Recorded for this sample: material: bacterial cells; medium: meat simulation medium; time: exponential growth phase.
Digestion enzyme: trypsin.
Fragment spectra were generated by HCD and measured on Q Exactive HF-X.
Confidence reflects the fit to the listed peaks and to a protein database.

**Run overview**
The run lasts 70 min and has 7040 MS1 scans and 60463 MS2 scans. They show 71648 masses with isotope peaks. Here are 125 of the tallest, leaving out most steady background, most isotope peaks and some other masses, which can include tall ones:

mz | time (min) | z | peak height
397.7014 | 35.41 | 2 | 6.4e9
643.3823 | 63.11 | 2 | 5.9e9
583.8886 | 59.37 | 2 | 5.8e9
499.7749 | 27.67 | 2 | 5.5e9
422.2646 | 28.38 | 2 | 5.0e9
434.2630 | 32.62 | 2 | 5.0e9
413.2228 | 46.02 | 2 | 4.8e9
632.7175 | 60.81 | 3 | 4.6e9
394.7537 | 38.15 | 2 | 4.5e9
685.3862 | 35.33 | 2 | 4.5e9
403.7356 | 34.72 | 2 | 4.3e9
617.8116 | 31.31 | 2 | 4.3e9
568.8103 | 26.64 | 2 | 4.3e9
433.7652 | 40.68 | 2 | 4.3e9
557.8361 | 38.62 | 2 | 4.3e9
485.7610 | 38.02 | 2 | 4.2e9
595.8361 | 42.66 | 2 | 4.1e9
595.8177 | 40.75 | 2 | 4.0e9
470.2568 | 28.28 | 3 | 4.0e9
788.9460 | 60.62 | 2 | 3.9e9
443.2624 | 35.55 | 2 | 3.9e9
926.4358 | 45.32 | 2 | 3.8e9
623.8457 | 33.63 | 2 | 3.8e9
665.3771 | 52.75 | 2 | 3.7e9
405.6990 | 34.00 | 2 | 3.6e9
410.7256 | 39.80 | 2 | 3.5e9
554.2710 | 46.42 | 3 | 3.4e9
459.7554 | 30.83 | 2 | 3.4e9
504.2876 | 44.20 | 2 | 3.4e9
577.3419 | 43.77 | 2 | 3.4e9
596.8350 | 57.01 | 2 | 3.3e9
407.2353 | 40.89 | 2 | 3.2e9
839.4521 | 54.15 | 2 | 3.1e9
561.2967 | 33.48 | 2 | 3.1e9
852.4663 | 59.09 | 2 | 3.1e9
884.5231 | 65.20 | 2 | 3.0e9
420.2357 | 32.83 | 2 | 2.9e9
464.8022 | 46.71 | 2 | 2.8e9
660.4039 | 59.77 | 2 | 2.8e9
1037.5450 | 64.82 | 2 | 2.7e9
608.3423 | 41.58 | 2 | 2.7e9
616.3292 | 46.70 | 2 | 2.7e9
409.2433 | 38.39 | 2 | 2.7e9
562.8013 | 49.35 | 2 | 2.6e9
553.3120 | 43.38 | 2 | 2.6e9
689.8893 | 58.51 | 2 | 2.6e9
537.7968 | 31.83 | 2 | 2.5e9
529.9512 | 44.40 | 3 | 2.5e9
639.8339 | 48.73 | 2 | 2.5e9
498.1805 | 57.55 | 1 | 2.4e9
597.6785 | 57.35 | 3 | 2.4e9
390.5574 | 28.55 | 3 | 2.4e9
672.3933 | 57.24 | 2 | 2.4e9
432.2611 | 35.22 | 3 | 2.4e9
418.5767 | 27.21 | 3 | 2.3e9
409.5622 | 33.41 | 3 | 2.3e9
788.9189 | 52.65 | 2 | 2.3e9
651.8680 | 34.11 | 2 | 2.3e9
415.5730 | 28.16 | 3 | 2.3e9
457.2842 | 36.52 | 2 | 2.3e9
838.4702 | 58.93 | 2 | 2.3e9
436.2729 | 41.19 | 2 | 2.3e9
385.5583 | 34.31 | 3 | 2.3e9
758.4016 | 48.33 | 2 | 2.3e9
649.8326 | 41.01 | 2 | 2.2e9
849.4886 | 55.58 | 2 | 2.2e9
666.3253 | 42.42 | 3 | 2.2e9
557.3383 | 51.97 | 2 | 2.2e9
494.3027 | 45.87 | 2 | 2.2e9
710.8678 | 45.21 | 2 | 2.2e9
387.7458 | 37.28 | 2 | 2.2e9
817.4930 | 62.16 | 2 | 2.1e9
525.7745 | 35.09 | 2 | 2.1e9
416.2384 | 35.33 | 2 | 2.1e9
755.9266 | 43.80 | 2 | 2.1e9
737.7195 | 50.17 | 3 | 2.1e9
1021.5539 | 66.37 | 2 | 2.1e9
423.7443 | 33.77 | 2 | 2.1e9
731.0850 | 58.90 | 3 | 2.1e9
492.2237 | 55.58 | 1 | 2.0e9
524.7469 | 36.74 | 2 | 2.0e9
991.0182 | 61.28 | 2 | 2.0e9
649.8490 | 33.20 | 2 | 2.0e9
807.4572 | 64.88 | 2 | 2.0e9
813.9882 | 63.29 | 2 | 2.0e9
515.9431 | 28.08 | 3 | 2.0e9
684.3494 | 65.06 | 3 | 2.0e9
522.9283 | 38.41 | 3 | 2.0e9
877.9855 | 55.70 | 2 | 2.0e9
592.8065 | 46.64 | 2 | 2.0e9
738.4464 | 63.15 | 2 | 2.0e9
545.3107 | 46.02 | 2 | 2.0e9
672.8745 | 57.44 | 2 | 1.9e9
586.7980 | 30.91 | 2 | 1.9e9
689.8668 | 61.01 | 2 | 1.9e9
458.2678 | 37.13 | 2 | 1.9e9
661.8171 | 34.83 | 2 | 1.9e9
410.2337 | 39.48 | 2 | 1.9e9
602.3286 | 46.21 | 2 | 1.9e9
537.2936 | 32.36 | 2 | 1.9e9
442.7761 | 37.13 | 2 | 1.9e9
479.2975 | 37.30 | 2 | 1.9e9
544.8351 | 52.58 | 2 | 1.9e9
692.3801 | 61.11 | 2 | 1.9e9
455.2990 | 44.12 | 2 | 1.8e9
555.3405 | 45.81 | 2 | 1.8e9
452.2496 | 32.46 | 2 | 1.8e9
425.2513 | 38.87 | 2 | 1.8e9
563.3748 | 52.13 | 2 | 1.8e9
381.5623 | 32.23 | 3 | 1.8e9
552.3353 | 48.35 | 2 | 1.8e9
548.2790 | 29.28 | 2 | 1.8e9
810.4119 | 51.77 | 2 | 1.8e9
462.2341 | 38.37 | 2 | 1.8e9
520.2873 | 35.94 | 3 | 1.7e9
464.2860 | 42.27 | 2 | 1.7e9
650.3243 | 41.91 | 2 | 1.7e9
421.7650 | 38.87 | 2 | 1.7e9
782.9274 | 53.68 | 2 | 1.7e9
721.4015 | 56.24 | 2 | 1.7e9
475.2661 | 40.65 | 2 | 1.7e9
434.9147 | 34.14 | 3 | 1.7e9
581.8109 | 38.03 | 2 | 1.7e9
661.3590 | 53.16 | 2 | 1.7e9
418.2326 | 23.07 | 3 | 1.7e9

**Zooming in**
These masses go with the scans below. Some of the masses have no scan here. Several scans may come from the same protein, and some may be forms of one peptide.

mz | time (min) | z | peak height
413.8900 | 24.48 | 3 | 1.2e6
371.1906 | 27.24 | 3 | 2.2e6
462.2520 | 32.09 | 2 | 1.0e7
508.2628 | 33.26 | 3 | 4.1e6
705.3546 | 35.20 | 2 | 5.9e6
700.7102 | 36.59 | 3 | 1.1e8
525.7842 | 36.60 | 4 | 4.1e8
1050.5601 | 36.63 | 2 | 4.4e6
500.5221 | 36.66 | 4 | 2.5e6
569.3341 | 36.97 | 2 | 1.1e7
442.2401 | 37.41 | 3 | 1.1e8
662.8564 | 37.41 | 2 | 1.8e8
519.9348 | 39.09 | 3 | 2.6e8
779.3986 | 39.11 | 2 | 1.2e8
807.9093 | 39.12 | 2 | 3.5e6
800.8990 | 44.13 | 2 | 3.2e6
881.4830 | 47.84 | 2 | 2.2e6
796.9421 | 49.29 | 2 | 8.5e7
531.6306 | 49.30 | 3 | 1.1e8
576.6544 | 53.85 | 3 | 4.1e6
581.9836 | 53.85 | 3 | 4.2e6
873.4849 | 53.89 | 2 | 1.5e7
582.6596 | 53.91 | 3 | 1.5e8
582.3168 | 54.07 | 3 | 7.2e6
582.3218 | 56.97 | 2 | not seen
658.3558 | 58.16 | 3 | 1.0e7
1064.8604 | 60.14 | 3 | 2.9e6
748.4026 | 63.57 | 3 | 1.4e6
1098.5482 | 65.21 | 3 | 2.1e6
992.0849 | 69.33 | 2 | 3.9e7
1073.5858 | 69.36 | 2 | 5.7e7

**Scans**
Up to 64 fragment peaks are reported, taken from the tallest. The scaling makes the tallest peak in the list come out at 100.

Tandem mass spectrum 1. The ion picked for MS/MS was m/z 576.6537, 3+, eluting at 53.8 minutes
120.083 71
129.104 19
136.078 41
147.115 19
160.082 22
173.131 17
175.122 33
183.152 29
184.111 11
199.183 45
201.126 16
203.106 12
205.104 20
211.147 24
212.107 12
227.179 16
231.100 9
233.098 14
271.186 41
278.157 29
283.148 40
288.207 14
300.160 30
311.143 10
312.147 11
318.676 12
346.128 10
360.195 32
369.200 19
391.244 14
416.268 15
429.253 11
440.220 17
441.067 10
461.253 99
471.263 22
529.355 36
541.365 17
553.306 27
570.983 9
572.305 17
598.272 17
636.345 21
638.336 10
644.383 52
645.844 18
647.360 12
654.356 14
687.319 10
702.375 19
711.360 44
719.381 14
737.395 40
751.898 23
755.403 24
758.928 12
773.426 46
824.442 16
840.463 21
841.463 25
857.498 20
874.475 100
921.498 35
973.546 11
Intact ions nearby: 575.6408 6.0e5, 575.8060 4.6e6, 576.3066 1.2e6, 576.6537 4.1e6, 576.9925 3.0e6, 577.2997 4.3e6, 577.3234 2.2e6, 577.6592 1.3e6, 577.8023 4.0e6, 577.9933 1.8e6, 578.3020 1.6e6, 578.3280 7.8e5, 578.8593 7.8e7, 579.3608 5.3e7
Best candidate: QT[-18.0106]LLFSATMPDPIRR
Reliability: 40%
Other possibilities: anything else (prob. 60%)
Peak assignments: F immonium (120.08); y(4)++ (271.19); y(1) (175.12); y(11)++ (645.84); y(4) (541.37); y(10)++ (572.31); y(13)++ (758.93); b(2) (212.11); a(2) (184.11); prec-NH3+++ (570.98)

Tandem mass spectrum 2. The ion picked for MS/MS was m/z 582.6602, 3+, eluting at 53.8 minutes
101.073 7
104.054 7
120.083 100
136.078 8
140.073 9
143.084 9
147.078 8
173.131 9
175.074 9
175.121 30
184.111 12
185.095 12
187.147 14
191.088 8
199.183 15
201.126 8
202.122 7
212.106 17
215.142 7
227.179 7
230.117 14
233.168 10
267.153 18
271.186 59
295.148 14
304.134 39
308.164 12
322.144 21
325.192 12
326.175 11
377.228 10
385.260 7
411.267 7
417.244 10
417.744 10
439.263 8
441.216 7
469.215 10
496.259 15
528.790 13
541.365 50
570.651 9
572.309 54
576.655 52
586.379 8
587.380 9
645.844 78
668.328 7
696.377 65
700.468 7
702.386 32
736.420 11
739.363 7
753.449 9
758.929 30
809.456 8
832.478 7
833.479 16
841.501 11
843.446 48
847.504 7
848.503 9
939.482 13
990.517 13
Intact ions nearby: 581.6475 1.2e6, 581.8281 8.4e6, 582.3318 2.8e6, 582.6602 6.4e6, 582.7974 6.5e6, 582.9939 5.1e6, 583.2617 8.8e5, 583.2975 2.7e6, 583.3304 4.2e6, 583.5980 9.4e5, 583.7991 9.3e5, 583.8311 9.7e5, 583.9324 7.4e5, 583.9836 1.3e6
Best candidate: QTLLFSATMPDPIRR
Reliability: 99%
Peak assignments: F immonium (120.08); y(11)++ (645.84); y(4)++ (271.19); y(10)++ (572.31); prec-H2O+++ (576.66); y(4) (541.37); y(12)++ (702.39); y(1) (175.12); y(13)++ (758.93); b(2)-H2O (212.11); LL-CO internal (199.18); b(2) (230.12); TL-CO internal (187.15); y(9)++ (528.79); b(3)-H2O (325.19); y(6)-NH3 (736.42); b(3)-NH3 (326.18); y(6)++ (377.23); y(6) (753.45); b(4)-NH3 (439.26); y(14)++ (809.46); M immonium (104.05); LL internal (227.18); TL internal (215.14); a(2) (202.12); a(1) (101.07)
Likely co-fragmented peptide: SSFFISSFSR (2+, m/z 582.80): b(2) (175.07); b(3) (322.14); b(4) (469.22); y(4) (496.26); y(6) (696.38); y(7) (843.45); y(8) (990.52)

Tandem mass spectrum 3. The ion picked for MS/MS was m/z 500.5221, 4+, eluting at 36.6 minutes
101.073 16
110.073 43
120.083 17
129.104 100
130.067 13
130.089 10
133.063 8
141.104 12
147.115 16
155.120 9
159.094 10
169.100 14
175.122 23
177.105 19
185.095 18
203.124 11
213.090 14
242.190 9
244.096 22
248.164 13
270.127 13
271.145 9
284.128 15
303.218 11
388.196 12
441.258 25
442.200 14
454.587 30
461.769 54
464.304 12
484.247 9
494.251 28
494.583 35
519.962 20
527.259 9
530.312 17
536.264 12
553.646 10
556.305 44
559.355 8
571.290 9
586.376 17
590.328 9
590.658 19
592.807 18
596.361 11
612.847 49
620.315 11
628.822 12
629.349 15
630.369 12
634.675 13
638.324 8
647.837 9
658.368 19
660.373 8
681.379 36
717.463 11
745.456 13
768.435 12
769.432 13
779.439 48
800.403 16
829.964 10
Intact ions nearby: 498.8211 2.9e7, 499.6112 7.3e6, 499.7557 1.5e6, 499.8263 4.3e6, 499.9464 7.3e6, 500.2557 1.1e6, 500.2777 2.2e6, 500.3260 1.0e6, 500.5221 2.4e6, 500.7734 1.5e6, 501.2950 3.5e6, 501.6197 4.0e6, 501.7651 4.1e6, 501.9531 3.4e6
Best candidate: PDQTPVHITEERPLPNR
Reliability: 99%
Peak assignments: y(10)++ (612.85); y(13)++ (779.44); y(9)++ (556.31); H immonium (110.07); y(11)++ (681.38); y(11)+++ (454.59); y(7)++ (441.26); y(1) (175.12); y(13)+++ (519.96); a(2) (185.10); Q immonium (101.07); b(2) (213.09); b(4) (442.20); y(16)+++ (634.68); b(7)++ (388.20); RPLP internal (464.30); y(5) (596.36); b(6)-H2O (620.32); y(14)++ (829.96); y(14)+++ (553.65); b(6) (638.32)

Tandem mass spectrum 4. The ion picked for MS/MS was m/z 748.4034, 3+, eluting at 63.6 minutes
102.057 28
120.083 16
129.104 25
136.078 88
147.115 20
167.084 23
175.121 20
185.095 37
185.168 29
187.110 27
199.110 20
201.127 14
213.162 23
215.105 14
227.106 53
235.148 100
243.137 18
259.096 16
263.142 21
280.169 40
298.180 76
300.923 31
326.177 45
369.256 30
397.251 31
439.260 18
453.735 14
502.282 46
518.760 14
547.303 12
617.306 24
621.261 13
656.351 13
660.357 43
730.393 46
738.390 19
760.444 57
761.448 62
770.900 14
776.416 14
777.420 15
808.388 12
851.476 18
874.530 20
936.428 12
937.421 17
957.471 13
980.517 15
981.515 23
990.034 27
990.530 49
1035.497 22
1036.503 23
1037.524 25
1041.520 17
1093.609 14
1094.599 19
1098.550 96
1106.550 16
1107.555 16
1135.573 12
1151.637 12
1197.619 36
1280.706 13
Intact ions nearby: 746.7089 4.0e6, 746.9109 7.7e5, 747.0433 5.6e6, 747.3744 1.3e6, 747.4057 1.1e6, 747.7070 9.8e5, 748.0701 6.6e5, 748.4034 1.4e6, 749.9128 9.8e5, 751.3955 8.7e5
Best candidate: YVPEVLMESVLELNDAYKK with an M+3 precursor
Reliability: 90%
Peak assignments: a(2) (235.15); Y immonium (136.08); E immonium (102.06); y(1)-H2O (129.10); y(8) iso1 (981.52); b(2) (263.14); y(1) (147.12); y(6) (738.39); y(7) (851.48); y(8) (980.52); y(9) (1093.61); y(9)++ (547.30)

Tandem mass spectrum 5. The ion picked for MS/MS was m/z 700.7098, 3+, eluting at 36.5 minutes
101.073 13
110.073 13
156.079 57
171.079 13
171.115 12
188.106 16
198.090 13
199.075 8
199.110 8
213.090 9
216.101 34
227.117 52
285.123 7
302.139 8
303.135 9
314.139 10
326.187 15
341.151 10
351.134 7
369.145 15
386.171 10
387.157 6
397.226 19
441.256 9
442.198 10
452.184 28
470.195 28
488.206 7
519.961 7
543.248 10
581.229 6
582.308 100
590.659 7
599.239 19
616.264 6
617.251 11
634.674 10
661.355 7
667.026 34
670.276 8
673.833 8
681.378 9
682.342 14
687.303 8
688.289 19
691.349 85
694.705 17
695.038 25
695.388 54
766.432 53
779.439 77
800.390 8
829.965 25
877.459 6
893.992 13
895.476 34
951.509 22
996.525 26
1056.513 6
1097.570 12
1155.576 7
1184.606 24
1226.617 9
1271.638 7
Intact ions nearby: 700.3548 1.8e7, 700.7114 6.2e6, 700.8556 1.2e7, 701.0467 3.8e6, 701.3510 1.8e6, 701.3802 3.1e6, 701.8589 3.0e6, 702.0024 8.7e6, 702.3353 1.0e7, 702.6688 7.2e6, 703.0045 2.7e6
Compared with scan 3, the neutral mass is about 101.05 Da heavier. Recurring here: that scan's y(7)++, y(11)++, y(13)++, y(14)++ and y(16)+++. Moved by the same mass: that scan's b(2) to 314.14 (b(3) here), b(4) to 543.25 (b(5) here).
Best candidate: TPDQTPVHITEERPLPNR
Reliability: 90%
Peak assignments: y(13)++ (779.44); y(17)+++ (667.03); prec-NH3+++ (695.04); y(14)++ (829.97); y(16)++ (951.51); prec-H2O+++ (694.71); H immonium (110.07); Q immonium (101.07); y(15)++ (893.99); a(2) (171.12); b(4) (442.20); y(16)+++ (634.67); b(5) (543.25); b(3) (314.14); y(11)++ (681.38); y(7)++ (441.26); b(2) (199.11)

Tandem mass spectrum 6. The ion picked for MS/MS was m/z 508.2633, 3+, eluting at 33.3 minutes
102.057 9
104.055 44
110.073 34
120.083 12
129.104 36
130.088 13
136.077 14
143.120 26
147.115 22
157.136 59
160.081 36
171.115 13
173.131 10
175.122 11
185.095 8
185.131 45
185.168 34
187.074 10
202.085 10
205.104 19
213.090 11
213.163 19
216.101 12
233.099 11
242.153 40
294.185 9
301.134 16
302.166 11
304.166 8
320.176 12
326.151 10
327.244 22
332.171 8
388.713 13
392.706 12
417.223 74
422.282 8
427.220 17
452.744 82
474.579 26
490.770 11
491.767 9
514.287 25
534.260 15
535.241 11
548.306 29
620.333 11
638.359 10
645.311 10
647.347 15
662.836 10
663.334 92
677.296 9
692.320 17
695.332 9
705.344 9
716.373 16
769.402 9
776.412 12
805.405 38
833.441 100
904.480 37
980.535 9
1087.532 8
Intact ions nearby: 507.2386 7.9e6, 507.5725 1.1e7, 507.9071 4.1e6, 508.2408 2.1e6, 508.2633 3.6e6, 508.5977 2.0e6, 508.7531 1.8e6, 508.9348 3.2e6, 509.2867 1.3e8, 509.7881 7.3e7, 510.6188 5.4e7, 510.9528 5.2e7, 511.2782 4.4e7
Relative to scan 5, this peptide measures about 577.34 Da lighter. Moved by the same mass, divided by the ion's charge: scan 5's y(11)++ to 392.71 (y(6)++ here), y(13)++ to 490.77 (y(8)++ here), y(16)++ to 662.84 (y(11)++ here), y(17)+++ to 474.58 (y(12)+++ here).
Best candidate: TPDQTPVHITEER
Reliability: 90%
Peak assignments: H immonium (110.07); y(12)+++ (474.58); y(5) (647.35); y(4) (534.26); a(2) (171.12); y(6)++ (392.71); y(1) (175.12); y(8)++ (490.77); y(11)++ (662.84); y(8) (980.54); E immonium (102.06); y(2) (304.17)

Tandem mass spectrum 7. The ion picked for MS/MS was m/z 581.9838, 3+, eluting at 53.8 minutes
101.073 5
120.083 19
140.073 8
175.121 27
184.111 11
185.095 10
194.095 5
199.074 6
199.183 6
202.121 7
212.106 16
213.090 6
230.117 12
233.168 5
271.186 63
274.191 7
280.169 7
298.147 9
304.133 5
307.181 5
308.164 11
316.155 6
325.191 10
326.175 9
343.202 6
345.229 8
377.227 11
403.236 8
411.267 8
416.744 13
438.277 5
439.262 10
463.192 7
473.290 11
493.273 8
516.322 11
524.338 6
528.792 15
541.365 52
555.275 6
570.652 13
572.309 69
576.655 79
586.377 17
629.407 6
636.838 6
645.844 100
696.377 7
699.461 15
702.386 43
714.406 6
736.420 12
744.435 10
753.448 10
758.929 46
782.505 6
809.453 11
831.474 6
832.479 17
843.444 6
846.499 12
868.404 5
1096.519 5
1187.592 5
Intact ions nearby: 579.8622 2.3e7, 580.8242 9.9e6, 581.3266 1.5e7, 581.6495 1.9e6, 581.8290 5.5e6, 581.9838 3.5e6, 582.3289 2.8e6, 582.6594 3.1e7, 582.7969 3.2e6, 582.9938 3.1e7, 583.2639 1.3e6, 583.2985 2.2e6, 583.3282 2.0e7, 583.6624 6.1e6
Best candidate: none found

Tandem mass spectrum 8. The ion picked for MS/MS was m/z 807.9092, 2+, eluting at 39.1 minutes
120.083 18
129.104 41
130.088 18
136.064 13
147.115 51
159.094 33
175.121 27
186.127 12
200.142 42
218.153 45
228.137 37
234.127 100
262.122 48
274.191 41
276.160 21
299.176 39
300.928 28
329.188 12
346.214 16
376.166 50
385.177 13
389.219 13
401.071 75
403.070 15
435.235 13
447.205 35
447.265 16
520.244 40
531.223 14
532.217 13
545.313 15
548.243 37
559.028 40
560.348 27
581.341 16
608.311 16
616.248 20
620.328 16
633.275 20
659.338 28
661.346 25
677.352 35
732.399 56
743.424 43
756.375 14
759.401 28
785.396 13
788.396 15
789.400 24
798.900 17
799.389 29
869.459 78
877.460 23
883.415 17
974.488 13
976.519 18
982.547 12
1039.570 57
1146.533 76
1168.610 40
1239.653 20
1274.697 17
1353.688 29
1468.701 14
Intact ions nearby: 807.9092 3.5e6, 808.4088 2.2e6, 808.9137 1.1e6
Best candidate: [+57.0215]-GFNAEGIHGDLTQAK
Reliability: 70%
Other possibilities: anything else (prob. 30%)
Peak assignments: a(2) (234.13); y(8) (869.46); y(10) (1039.57); y(7) (732.40); y(1) (147.12); b(3) (376.17); b(2) (262.12); y(2) (218.15); y(2)-H2O (200.14); y(1)-H2O (129.10); y(11) (1168.61); y(13)++ (677.35); b(4) (447.21); prec-NH3++ (799.39); y(13) (1353.69); y(5) (560.35); y(12) (1239.65); b(6) (633.28); b(6)-NH3 (616.25); y(1)-NH3 (130.09); F immonium (120.08); b(8) (883.42); prec-H2O++ (798.90); y(3) (346.21); y(12)++ (620.33); y(4) (447.27); b(14) (1468.70); y(8)++ (435.24); y(9) (982.55); y(3)-NH3 (329.19)

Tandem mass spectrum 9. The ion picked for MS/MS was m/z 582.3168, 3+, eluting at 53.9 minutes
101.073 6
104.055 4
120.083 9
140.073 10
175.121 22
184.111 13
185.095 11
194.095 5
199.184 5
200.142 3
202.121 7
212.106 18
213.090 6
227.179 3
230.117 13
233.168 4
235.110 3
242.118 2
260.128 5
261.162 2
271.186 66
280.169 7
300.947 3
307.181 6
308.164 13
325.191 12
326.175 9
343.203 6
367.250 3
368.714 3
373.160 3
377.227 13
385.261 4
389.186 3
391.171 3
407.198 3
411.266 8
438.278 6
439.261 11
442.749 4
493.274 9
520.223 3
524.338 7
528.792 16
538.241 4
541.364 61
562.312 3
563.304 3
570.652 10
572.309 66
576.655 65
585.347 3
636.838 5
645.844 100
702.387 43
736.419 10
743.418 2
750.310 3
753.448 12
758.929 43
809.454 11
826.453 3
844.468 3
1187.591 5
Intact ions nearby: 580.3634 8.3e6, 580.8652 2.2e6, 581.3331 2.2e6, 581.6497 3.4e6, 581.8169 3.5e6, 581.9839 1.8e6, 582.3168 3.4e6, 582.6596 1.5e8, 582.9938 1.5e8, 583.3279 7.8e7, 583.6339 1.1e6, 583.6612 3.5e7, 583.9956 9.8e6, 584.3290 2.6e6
Compared with scan 2, the neutral mass is about 1.03 Da lighter. Shared peaks include scan 2's y(1), y(4), y(4)++, y(6) and y(6)++.
Best candidate: [-17.0265]-QTLLFSATM[+15.9949]PDPIRR
Reliability: 90%
Peak assignments: y(4)++ (271.19); y(4) (541.36); y(1) (175.12); y(6)++ (377.23); b(3)-H2O (308.16); y(6) (753.45); b(4) (439.26); a(2) (185.10); y(6)-NH3 (736.42); b(3) (326.18); F immonium (120.08); a(4) (411.27); y(4)-NH3 (524.34); b(2) (213.09); Q immonium (101.07); SAT internal (260.13); M immonium (104.06); PIR internal (367.25); FSAT internal (407.20); y(6)-NH3++ (368.71); SAT-H2O internal (242.12)

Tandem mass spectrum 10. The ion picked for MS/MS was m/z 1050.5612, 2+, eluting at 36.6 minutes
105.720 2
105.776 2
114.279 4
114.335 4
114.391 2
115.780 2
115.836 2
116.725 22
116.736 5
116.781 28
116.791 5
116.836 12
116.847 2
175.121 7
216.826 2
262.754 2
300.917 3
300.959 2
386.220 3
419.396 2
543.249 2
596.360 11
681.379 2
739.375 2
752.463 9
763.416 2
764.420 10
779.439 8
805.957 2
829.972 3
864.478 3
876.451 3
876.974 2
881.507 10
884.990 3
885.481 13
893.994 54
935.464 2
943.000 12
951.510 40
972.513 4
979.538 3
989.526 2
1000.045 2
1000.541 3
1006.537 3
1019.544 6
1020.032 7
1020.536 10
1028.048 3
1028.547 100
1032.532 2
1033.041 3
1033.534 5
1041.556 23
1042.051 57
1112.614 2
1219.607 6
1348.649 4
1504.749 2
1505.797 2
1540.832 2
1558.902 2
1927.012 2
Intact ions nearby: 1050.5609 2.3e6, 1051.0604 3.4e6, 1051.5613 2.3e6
The same neutral mass as scan 5, at another charge and at about the same time. Recurring here: that scan's b(5), y(11)++, y(13)++, y(14)++, y(15)++ and y(16)++.
Best candidate: TPDQTPVHITEERPLPNR
Reliability: 99%
Peak assignments: prec-NH3++ (1042.05); y(15)++ (893.99); y(16)++ (951.51); prec-H2O++ (1041.56); y(15)-NH3++ (885.48); y(16)-NH3++ (943.00); y(5) (596.36); y(7) (881.51); y(6) (752.46); y(13)++ (779.44); y(1) (175.12); b(11) (1219.61); b(12) (1348.65); y(15)-H2O++ (884.99); y(17)++ iso1 (1000.54); y(14)++ (829.97); y(7)-NH3 (864.48); y(3) (386.22); b(13) (1504.75); b(5) (543.25); b(9) (989.53); b(7) (739.38); y(11)++ (681.38); y(17)++ (1000.05); y(13)-NH3 (1540.83)

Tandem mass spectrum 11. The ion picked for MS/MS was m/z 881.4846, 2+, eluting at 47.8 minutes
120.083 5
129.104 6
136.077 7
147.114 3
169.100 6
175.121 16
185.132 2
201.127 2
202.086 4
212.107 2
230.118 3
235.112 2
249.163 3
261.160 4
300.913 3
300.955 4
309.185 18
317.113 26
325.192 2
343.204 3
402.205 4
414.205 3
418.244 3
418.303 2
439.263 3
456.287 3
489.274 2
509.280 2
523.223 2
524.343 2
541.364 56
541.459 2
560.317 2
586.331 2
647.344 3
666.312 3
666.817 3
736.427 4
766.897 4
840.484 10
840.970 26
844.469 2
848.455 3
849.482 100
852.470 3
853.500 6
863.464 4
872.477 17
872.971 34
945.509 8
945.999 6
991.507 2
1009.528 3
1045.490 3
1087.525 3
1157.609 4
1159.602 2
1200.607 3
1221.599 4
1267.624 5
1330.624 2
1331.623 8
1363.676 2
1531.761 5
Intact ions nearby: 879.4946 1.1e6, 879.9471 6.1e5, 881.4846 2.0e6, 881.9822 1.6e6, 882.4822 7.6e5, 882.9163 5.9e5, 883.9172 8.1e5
Against scan 2, this peptide measures about 16.00 Da heavier. The peaks in common include that scan's b(2), y(1) and y(4).
Best candidate: QTLLFSATM[+15.9949]PDPIRR
Reliability: 90%
Peak assignments: prec-CH4SO++ (849.48); y(4) (541.36); prec-NH3++ (872.97); prec-H2O++ (872.48); y(1) (175.12); F immonium (120.08); y(6)-NH3 (736.43); b(11) (1221.60); b(2) (230.12); b(4)-NH3 (439.26); b(3) (343.20); b(4) (456.29); b(5)-NH3 (586.33); y(10) (1159.60); y(4)-NH3 (524.34); b(3)-H2O (325.19); b(2)-H2O (212.11); b(9)-H2O (991.51); b(8)-H2O (844.47)

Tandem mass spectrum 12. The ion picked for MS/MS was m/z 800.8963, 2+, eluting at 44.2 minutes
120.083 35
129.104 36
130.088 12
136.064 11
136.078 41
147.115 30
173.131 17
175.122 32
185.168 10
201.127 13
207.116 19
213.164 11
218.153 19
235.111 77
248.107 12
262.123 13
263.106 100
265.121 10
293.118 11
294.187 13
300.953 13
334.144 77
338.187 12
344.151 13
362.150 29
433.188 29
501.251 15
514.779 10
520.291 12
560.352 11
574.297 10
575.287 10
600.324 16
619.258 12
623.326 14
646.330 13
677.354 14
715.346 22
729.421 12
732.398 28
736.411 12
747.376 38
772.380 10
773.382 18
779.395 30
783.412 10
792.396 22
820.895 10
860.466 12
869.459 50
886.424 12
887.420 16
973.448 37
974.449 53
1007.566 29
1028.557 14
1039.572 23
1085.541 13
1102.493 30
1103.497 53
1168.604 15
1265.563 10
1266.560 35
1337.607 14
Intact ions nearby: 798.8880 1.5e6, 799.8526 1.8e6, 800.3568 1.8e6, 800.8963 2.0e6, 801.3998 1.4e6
Best candidate: [+43.0058]-GFNAEGIHGDLTQAK
Reliability: 85%
Other possibilities: anything else (prob. 15%)
Peak assignments: y(8) (869.46); y(1)-H2O (129.10); F immonium (120.08); y(1) (147.12); b(4) (433.19); b(3) (362.15); y(7) (732.40); y(10) (1039.57); prec-NH3++ (792.40); y(2) (218.15); y(11) (1168.60); y(13)++ (677.35); y(2)-NH3 (201.13); y(1)-NH3 (130.09); b(6) (619.26); b(2) (248.11); y(10)++ (520.29); y(5) (560.35)

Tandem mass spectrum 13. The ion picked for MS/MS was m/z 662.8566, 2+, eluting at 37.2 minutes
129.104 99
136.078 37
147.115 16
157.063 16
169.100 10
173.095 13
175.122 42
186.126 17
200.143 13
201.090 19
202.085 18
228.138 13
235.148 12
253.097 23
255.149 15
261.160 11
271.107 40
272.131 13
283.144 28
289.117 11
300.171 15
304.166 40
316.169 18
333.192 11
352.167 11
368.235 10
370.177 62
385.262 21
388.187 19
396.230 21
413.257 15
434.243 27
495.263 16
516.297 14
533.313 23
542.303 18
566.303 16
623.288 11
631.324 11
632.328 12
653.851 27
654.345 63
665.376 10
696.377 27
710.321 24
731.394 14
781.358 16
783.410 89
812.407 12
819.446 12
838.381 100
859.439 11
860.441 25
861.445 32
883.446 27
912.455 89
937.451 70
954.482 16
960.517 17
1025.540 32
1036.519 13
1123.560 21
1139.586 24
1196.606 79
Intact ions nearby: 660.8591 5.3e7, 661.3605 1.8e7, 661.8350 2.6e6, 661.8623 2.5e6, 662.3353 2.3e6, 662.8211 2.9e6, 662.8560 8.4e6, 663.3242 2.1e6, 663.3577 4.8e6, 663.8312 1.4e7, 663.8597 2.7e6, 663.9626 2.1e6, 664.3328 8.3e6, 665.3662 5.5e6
Best candidate: KGNLESYVTSAR
Reliability: 99%
Peak assignments: y(7) (783.41); y(8) (912.46); y(11) (1196.61); prec-NH3++ (654.35); y(1) (175.12); Y immonium (136.08); y(9) (1025.54); b(3)-NH3 (283.14); prec-H2O++ (653.85); y(6) (696.38); y(4) (434.24); y(10) (1139.59); y(5) (533.31); b(4)-NH3 (396.23); a(4) (385.26); b(7)-NH3++ (388.19); b(5) (542.30); y(3)-NH3 (316.17); b(2) (186.13); b(3) (300.17); b(4) (413.26); NL internal (228.14); NL-CO internal (200.14); y(3) (333.19); b(2)-NH3 (169.10)
Likely co-fragmented peptide: VGDTAAM[+15.9949]VASFNK (2+, m/z 663.83): y(1) (147.12); y(2) (261.16); y(4) (495.26); y(5) (566.30); y(6) (665.38); y(7) (812.41); y(8) (883.45); y(9) (954.48)

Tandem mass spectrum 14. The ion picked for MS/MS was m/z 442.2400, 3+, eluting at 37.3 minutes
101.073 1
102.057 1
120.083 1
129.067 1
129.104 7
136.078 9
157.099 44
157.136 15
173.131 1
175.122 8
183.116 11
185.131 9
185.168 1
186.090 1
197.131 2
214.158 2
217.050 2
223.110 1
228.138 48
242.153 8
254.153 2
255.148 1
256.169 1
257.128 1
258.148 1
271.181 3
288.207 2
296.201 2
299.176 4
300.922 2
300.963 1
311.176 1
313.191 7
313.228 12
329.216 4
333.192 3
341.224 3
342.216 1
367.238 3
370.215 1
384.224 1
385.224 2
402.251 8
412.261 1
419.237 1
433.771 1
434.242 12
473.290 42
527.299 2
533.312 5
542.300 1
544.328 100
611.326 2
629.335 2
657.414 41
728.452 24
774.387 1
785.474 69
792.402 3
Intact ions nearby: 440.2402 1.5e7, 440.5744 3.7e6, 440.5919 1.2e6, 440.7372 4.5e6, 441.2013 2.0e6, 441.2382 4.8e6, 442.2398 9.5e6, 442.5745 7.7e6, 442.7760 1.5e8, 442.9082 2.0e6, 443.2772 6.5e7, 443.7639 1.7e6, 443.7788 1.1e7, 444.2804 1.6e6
The same neutral mass as scan 13, at another charge and at about the same time. Shared peaks include that scan's b(5), y(1), y(3), y(4) and y(5).
Best candidate: KGNLESYVTSAR
Reliability: 90%
Peak assignments: y(4) (434.24); Y immonium (136.08); y(1) (175.12); y(5) (533.31); y(3) (333.19); b(7) (792.40); b(6) (629.34); b(6)-H2O (611.33); b(5) (542.30); b(7)-H2O (774.39); E immonium (102.06)
Likely co-fragmented peptide: VGALAANIR (2+, m/z 442.78): b(2) (157.10); b(3) (228.14); y(2) (288.21); b(4) (341.22); y(3) (402.25); b(5) (412.26); y(4) (473.29); y(5) (544.33); y(6) (657.41); y(7) (728.45); y(8) (785.47)

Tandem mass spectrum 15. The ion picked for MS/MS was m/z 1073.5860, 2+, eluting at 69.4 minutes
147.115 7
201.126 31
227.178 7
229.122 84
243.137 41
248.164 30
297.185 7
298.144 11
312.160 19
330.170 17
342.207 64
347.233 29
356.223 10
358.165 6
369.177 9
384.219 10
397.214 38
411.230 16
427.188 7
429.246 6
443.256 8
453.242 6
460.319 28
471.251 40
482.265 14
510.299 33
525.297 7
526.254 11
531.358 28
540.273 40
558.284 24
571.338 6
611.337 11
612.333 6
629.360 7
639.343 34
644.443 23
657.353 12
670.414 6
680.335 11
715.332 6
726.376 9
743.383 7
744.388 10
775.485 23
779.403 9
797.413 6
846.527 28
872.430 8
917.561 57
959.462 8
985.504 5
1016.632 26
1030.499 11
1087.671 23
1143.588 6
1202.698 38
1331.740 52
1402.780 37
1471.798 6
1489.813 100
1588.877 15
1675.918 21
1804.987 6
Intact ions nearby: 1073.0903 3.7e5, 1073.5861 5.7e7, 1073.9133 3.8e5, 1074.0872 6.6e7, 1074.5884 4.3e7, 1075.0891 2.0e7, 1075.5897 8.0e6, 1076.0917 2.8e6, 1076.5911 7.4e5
Best candidate: DLLESVSAEDAVAAMLALVTK
Reliability: 99%
Peak assignments: y(15) (1489.81); b(2) (229.12); b(3) (342.21); y(9) (917.56); y(13) (1331.74); LE internal (243.14); b(5)-H2O (540.27); b(4) (471.25); y(12) (1202.70); y(14) (1402.78); b(6)-H2O (639.34); a(2) (201.13); y(2) (248.16); y(3) (347.23); y(8) (846.53); y(5) (531.36); y(4) (460.32); y(10) (1016.63); b(5) (558.28); y(7) (775.49); y(6) (644.44); y(11) (1087.67); y(17) (1675.92); LES-H2O internal (312.16); LES internal (330.17); y(16) (1588.88); b(6) (657.35); LLE internal (356.22); b(7) (744.39); b(7)-H2O (726.38); a(4) (443.26); y(1) (147.12); a(6) (629.36); LL internal (227.18); b(8)-H2O (797.41); y(15)-H2O (1471.80); b(4)-H2O (453.24)

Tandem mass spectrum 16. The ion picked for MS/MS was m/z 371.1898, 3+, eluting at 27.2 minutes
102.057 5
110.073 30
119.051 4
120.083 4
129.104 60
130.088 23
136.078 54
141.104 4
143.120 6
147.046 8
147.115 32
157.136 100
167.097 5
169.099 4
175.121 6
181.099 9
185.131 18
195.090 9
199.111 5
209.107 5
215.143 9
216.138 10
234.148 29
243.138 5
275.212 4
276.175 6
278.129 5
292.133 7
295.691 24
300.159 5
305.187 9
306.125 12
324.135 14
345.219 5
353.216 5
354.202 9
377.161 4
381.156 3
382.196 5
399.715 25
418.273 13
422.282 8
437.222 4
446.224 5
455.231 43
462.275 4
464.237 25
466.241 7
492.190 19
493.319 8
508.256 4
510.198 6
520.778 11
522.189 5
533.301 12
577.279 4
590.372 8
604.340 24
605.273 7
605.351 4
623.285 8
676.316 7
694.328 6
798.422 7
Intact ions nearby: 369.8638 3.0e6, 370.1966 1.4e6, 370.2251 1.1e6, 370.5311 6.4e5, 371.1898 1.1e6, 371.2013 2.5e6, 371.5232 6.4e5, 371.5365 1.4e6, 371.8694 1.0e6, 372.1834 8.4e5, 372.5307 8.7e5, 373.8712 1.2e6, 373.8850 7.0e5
Best candidate: YQDDPAFKK
Reliability: 99%
Peak assignments: y(1)-H2O (129.10); Y immonium (136.08); y(1) (147.12); y(5)++ (295.69); y(1)-NH3 (130.09); y(3) (422.28); y(5) (590.37); y(4) (493.32); b(2) (292.13); y(8)-NH3++ (466.24); b(4) (522.19); y(2) (275.21); F immonium (120.08)
Likely co-fragmented peptide: ALEGHADLASK (3+, m/z 371.20): b(2) (185.13); y(2) (234.15); y(3) (305.19); y(4) (418.27); b(5) (508.26); y(5) (533.30); y(6) (604.34); b(7) (694.33); y(8) (798.42)

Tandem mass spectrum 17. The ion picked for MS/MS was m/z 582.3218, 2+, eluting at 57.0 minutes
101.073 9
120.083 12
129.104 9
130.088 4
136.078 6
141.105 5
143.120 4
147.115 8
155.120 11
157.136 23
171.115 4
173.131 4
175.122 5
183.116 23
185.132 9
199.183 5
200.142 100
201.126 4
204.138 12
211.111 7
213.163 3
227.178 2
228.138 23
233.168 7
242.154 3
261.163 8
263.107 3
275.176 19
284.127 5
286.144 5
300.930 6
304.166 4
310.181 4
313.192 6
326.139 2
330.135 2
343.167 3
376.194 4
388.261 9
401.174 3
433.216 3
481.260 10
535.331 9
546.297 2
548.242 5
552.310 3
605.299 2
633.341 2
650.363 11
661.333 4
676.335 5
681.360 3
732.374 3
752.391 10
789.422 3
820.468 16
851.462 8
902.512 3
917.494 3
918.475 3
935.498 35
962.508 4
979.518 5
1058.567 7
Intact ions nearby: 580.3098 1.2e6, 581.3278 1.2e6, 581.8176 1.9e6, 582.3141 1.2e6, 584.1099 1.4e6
Best candidate: AIQVAEELYK
Reliability: 90%
Peak assignments: a(2) (157.14); y(6) (752.39); y(8)-H2O++ (481.26); y(1)-H2O (129.10); b(2) (185.13); Q immonium (101.07); y(7) (851.46); y(1) (147.12); b(3) (313.19); Y immonium (136.08); y(8) (979.52); y(1)-NH3 (130.09); y(2) (310.18); y(5) (681.36); y(4) (552.31)

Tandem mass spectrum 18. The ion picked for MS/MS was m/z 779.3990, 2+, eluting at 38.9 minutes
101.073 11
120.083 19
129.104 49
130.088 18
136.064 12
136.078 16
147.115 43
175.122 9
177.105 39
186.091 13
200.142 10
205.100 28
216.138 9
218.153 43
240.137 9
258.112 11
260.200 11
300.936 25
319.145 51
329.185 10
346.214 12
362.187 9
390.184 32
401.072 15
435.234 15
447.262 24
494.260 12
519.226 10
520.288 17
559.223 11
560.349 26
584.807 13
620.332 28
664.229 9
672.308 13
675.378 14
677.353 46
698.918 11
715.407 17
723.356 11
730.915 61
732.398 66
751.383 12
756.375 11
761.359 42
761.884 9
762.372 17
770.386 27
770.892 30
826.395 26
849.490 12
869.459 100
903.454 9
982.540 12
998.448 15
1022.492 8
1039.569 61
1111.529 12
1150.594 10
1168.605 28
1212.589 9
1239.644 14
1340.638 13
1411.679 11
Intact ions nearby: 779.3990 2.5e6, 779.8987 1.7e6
Against scan 12, the neutral mass is about 42.99 Da lighter. Shared peaks include that scan's y(2), y(5), y(7), y(8), y(10), y(10)++, y(11) and y(13)++. Shifted by that mass: that scan's b(4) to 390.18.
Best candidate: GFNAEGIHGDLTQAK
Reliability: 99%
Peak assignments: y(8) (869.46); y(7) (732.40); y(10) (1039.57); b(3) (319.15); y(1)-H2O (129.10); y(13)++ (677.35); y(2) (218.15); y(1) (147.12); a(2) (177.11); b(4) (390.18); prec-NH3++ (770.89); y(11) (1168.61); y(12)++ (620.33); b(2) (205.10); prec-H2O++ (770.39); b(8) (826.40); y(5) (560.35); y(4) (447.26); F immonium (120.08); y(1)-NH3 (130.09); y(10)++ (520.29); b(10) (998.45); y(8)++ (435.23); y(12) (1239.64); y(6) (675.38); NA internal (186.09); y(11)++ (584.81); b(7)-NH3 (672.31); b(13) (1340.64); y(9) (982.54); b(11) (1111.53); y(3) (346.21); Q immonium (101.07); b(6)-NH3 (559.22); b(14) (1411.68); AEG internal (258.11); y(2)-H2O (200.14); y(11)-H2O (1150.59); y(3)-NH3 (329.19); b(5) (519.23); b(12) (1212.59); a(4) (362.19)

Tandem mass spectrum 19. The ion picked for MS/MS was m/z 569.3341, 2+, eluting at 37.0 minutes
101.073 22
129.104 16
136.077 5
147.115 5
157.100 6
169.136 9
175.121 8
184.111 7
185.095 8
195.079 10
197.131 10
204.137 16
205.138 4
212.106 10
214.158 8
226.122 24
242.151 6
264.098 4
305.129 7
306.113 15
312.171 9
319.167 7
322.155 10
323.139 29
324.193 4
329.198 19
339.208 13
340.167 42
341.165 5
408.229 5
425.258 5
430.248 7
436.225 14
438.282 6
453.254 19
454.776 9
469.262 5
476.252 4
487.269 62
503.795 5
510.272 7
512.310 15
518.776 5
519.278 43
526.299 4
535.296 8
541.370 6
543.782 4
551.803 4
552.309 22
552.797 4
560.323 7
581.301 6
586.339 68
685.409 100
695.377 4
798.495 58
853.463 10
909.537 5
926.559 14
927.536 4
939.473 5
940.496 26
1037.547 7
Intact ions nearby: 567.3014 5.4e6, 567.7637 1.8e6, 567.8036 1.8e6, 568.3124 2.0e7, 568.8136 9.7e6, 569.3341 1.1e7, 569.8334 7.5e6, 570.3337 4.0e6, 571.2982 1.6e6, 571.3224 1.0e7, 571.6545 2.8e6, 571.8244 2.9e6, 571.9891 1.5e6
Best candidate: NPQIVVGTPGR
Reliability: 90%
Peak assignments: y(7) (685.41); y(6) (586.34); y(5) (487.27); y(8) (798.50); b(3) (340.17); b(3)-NH3 (323.14); PQ internal (226.12); Q immonium (101.07); y(3) (329.20); b(4) (453.25); VG-CO internal (129.10); y(10)++ (512.31); b(4)-NH3 (436.23); y(9) (926.56); PQI internal (339.21); b(2) (212.11); b(3)-H2O (322.16); b(2)-NH3 (195.08); y(9)-H2O++ (454.78); a(3) (312.17); b(5)-NH3 (535.30); QI-CO internal (214.16); y(1) (175.12); y(4) (430.25); prec-H2O++ (560.32); a(2) (184.11); VG internal (157.10); QI internal (242.15); a(4) (425.26); y(10)-NH3++ (503.80); y(5)-H2O (469.26)

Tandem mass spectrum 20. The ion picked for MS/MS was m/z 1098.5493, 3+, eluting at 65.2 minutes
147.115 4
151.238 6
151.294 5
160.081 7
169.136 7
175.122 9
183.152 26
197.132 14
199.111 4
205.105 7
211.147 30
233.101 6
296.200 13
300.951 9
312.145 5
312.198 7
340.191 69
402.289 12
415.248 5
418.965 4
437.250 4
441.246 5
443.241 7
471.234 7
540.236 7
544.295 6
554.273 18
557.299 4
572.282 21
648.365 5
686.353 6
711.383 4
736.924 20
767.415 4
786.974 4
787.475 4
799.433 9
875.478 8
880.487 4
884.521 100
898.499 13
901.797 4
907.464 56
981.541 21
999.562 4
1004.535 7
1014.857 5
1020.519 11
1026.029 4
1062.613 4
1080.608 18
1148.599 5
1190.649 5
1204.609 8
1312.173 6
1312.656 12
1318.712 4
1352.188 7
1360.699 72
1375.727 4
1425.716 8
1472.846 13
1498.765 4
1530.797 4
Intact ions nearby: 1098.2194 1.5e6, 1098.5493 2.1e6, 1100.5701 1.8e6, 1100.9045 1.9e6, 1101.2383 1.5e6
Best candidate: MTPLEPPTEDQAFSSQLTQSVEQVMDKVR with an M+2 precursor
Reliability: 60%
Other possibilities: anything else (prob. 40%)
Peak assignments: y(24)++ (1360.70); b(5) (572.28); b(5)-H2O (554.27); y(3) (402.29); y(27)+++ (1020.52); y(1) (175.12); y(21)-NH3++ (1204.61); y(7) (875.48); b(4) (443.24); y(8) (1004.54); y(24)-NH3++ (1352.19); a(2) (205.11); b(2) (233.10); y(23)++ (1312.17); b(3)-H2O (312.15); y(5) (648.37); y(10) (1190.65); y(20)++ (1148.60); y(11) (1318.71)

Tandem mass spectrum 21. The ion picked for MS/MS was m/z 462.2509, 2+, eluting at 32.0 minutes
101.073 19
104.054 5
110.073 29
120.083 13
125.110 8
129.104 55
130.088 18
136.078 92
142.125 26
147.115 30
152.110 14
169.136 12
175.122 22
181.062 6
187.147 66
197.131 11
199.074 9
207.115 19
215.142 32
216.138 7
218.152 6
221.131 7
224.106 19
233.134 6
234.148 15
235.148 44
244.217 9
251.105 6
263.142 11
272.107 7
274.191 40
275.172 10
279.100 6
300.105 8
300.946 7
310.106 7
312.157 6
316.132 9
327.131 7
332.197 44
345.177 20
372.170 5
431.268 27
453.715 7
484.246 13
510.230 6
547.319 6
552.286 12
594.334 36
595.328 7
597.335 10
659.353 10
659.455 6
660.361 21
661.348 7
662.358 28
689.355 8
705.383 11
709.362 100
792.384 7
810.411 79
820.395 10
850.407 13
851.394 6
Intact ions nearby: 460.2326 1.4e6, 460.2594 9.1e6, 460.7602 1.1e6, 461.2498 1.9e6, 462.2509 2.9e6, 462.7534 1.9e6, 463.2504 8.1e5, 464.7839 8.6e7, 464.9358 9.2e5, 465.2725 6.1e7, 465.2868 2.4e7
Best candidate: LTDYVGGAK
Reliability: 99%
Peak assignments: y(7) (709.36); Y immonium (136.08); y(8) (810.41); a(2) (187.15); y(1)-H2O (129.10); y(4) (332.20); YV-CO internal (235.15); y(6) (594.33); b(2) (215.14); y(1) (147.12); y(5) (431.27); y(1)-NH3 (130.09); b(2)-H2O (197.13); YV internal (263.14); y(3) (275.17); y(5)++ (216.14); b(3)-H2O (312.16); DY-CO internal (251.11); y(2) (218.15); DY internal (279.10)

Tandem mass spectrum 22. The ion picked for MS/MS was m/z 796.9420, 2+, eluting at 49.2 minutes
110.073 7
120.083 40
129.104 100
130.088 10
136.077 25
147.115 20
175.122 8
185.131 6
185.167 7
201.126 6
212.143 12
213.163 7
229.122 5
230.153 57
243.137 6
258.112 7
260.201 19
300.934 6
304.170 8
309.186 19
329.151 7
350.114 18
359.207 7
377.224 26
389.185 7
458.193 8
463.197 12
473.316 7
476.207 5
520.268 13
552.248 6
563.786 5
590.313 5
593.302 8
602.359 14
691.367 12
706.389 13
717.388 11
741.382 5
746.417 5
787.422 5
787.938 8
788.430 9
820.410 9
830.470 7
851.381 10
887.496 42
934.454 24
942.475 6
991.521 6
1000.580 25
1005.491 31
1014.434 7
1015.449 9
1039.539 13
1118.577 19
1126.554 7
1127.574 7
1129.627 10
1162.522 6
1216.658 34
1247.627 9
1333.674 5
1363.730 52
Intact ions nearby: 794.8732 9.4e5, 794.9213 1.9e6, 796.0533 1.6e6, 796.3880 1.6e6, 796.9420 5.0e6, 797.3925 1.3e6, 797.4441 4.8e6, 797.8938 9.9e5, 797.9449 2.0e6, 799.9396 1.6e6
Best candidate: TKFSELGLDENVLK
Reliability: 99%
Peak assignments: y(1)-H2O (129.10); b(2) (230.15); y(12) (1363.73); y(8) (887.50); F immonium (120.08); y(11) (1216.66); b(3) (377.22); y(9) (1000.58); y(1) (147.12); y(2) (260.20); y(5) (602.36); b(6) (706.39); b(2)-H2O (212.14); y(6) (717.39); y(1)-NH3 (130.09); y(10) (1129.63); prec-NH3++ (788.43); b(5) (593.30); prec-H2O++ (787.94); DENV internal (458.19); VL-CO internal (185.17); y(7) (830.47); y(4) (473.32); VL internal (213.16); LD-CO internal (201.13); b(9) (991.52); EL internal (243.14); LD internal (229.12); b(12) (1333.67); y(13)++ (746.42)
Likely co-fragmented peptide: SSTAELANETC[+57.0215]AAIR (2+, m/z 797.39): y(1) (175.12); b(5) (476.21); y(5) (590.31); y(6) (691.37); y(7) (820.41); y(8) (934.45); y(9) (1005.49); y(10) (1118.58); y(11) (1247.63)

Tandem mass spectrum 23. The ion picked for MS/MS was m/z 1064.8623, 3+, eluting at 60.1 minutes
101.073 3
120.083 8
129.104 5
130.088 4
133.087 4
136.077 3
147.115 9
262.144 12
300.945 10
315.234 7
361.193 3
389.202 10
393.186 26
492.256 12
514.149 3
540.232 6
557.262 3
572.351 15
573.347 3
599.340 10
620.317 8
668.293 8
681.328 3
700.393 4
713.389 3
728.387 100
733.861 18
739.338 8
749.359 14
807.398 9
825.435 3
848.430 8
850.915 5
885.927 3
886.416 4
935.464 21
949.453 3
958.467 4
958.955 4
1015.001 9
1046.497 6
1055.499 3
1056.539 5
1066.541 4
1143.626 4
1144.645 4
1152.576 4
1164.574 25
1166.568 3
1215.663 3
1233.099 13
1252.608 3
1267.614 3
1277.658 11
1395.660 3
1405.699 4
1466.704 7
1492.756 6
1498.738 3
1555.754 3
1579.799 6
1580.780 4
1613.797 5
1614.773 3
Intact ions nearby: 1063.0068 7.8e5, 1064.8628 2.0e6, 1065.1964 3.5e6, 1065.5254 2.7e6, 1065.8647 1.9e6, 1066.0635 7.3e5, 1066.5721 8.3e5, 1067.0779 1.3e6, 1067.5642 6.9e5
Best candidate: RMTPLEPPTEDQAFSSQLTQSVEQVMDK
Reliability: 99%
Peak assignments: b(6) (728.39); y(3) (393.19); y(10) (1164.57); y(8) (935.46); b(13)++ (733.86); y(6) (749.36); y(22)++ (1233.10); y(2) (262.14); y(4) (492.26); y(11) (1277.66); b(3) (389.20); b(5) (599.34); b(14)++ (807.40); y(1) (147.12); b(18)++ (1015.00); y(5) (620.32); F immonium (120.08); y(7) (848.43); PPTEDQ internal (668.29); b(13) (1466.70); y(13) (1492.76); y(14) (1579.80); y(9)-NH3 (1046.50); y(1)-H2O (129.10); b(15)++ (850.92); b(14) (1613.80); b(17)++ (958.47); b(10) (1152.58); y(1)-NH3 (130.09); a(6) (700.39); b(11) (1267.61); b(17)-H2O++ (949.45); Q immonium (101.07); b(7) (825.44); b(16)-NH3++ (885.93)

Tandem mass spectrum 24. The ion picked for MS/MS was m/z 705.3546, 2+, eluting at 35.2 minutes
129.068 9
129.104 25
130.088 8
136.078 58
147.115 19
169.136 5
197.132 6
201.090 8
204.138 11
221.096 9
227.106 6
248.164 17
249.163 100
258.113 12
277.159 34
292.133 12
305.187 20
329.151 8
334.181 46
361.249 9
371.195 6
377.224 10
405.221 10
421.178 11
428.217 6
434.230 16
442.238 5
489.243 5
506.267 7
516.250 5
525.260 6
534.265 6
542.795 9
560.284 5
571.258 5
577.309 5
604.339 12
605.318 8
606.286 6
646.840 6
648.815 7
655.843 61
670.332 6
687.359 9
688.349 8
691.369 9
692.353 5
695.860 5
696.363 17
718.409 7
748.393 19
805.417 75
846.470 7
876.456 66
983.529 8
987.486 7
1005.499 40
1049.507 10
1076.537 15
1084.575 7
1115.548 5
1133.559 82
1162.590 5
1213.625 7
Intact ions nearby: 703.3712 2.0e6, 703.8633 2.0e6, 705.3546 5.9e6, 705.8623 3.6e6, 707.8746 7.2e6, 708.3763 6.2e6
Best candidate: LYGAEAGGSGIETGK
Reliability: 90%
Peak assignments: a(2) (249.16); y(13) (1133.56); y(9) (805.42); y(10) (876.46); Y immonium (136.08); b(3) (334.18); y(11) (1005.50); b(2) (277.16); y(1)-H2O (129.10); y(3) (305.19); y(8) (748.39); y(1) (147.12); y(4) (434.23); y(12) (1076.54); GAE internal (258.11); YGA internal (292.13); y(6) (604.34); y(2) (204.14); YGAE internal (421.18); a(4) (377.22); b(4) (405.22); YG internal (221.10); GA internal (129.07); y(7) (691.37); y(1)-NH3 (130.09); GAEA internal (329.15); AE internal (201.09); a(5) (506.27); y(11)-H2O (987.49); y(14)++ (648.82); b(5) (534.27); b(5)-H2O (516.25); y(13)-H2O (1115.55)
Likely co-fragmented peptide: VPETHQIEDITK (2+, m/z 705.38): b(2) (197.13); y(2) (248.16); y(3) (361.25); y(6) (718.41); y(7) (846.47); y(8) (983.53); b(9) (1049.51); y(9) (1084.58); b(10) (1162.59); y(10) (1213.63)

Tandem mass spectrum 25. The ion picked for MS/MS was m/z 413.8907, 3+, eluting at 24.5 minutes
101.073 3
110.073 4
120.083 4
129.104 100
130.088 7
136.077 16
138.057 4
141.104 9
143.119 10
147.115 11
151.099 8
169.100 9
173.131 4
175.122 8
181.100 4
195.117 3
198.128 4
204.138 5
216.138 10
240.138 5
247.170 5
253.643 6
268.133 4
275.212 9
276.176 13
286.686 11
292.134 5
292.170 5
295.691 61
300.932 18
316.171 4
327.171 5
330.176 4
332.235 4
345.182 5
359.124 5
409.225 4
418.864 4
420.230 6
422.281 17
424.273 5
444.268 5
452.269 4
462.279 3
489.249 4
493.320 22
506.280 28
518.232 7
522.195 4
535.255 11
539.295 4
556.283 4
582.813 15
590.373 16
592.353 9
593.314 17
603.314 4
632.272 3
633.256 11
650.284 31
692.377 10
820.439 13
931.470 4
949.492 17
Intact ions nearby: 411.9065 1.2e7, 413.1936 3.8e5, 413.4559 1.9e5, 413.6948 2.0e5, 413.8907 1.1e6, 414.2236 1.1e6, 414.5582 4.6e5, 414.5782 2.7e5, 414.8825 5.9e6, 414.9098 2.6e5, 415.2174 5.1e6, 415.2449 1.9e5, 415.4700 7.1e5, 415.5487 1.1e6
Compared with scan 16, this peptide measures about 128.10 Da heavier. The peaks in common include that scan's y(1), y(2), y(3), y(4), y(5) and y(5)++. Moved by the same mass: scan 16's b(2) to 420.23 (b(3) here), b(4) to 650.28 (b(5) here).
Best candidate: KYQDDPAFKK
Reliability: 99%
Peak assignments: y(1)-H2O (129.10); y(5)++ (295.69); b(5) (650.28); y(4) (493.32); y(3) (422.28); y(5) (590.37); Y immonium (136.08); y(7) (820.44); y(1) (147.12); b(4) (535.26); b(5)-NH3 (633.26); y(2) (275.21); y(1)-NH3 (130.09); b(4)-NH3 (518.23); b(3) (420.23); b(2) (292.17); PAFK internal (444.27); QDD internal (359.12); F immonium (120.08); b(4)++ (268.13); y(9)++ (556.28); PAF internal (316.17); y(8)-NH3 (931.47); b(5)-H2O (632.27); Q immonium (101.07)

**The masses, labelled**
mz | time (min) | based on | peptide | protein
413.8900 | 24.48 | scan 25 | KYQDDPAFKK | trpB
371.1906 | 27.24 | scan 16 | YQDDPAFKK | trpB
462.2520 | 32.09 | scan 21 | LTDYVGGAK | trpB
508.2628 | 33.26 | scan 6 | TPDQTPVHITEER | cshA
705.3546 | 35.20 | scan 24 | LYGAEAGGSGIETGK | trpB
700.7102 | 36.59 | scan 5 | TPDQTPVHITEERPLPNR | cshA
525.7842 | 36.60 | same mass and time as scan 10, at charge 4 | TPDQTPVHITEERPLPNR | cshA
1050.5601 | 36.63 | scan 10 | TPDQTPVHITEERPLPNR | cshA
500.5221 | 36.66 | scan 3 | PDQTPVHITEERPLPNR | cshA
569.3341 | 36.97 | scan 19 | NPQIVVGTPGR | cshA
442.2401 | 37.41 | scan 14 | KGNLESYVTSAR | cshA
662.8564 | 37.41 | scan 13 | KGNLESYVTSAR | cshA
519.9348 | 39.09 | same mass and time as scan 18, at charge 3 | GFNAEGIHGDLTQAK | cshA
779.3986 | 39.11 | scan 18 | GFNAEGIHGDLTQAK | cshA
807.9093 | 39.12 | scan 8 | [+57.0215]-GFNAEGIHGDLTQAK (uncertain) | cshA, if the peptide is right
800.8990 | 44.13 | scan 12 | [+43.0058]-GFNAEGIHGDLTQAK | cshA
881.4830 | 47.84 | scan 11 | QTLLFSATM[+15.9949]PDPIRR | cshA
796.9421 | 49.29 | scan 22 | TKFSELGLDENVLK | cshA
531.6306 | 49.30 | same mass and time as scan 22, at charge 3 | TKFSELGLDENVLK | cshA
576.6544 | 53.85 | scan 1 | QT[-18.0106]LLFSATMPDPIRR (only a guess) | cshA, if the peptide is right
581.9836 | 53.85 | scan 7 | unknown | -
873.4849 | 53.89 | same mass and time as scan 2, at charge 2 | QTLLFSATMPDPIRR | cshA
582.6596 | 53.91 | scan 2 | QTLLFSATMPDPIRR | cshA
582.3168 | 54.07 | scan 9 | [-17.0265]-QTLLFSATM[+15.9949]PDPIRR | cshA
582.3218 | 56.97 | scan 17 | AIQVAEELYK | cshA
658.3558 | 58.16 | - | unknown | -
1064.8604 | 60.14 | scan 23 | RMTPLEPPTEDQAFSSQLTQSVEQVMDK | cshA
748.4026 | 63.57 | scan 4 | YVPEVLMESVLELNDAYKK with an M+3 precursor | trpB
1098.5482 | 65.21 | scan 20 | MTPLEPPTEDQAFSSQLTQSVEQVMDKVR with an M+2 precursor (uncertain) | cshA, if the peptide is right
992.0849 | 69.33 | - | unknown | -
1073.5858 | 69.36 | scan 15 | DLLESVSAEDAVAAMLALVTK | cshA

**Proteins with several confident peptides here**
- Scans 2, 3, 5, 6, 9, 10, 11, 12, 13, 14, 15, 17, 18, 19, 22 and 23: 11 peptides of DEAD-box ATP-dependent RNA helicase CshA (cshA, A0A2X0QDV6). These scans cover residues 2-15, 83-92, 120-130, 177-191, 264-278, 362-389 and 392-442 of its 516 residues. Scans 1, 8 and 20 may belong here too.
- Scans 4, 16, 21, 24 and 25: 5 peptides of Tryptophan synthase beta chain (trpB, A0A1D2K6U1). These scans cover residues 19-46, 68-76 and 256-270 of its 399 residues.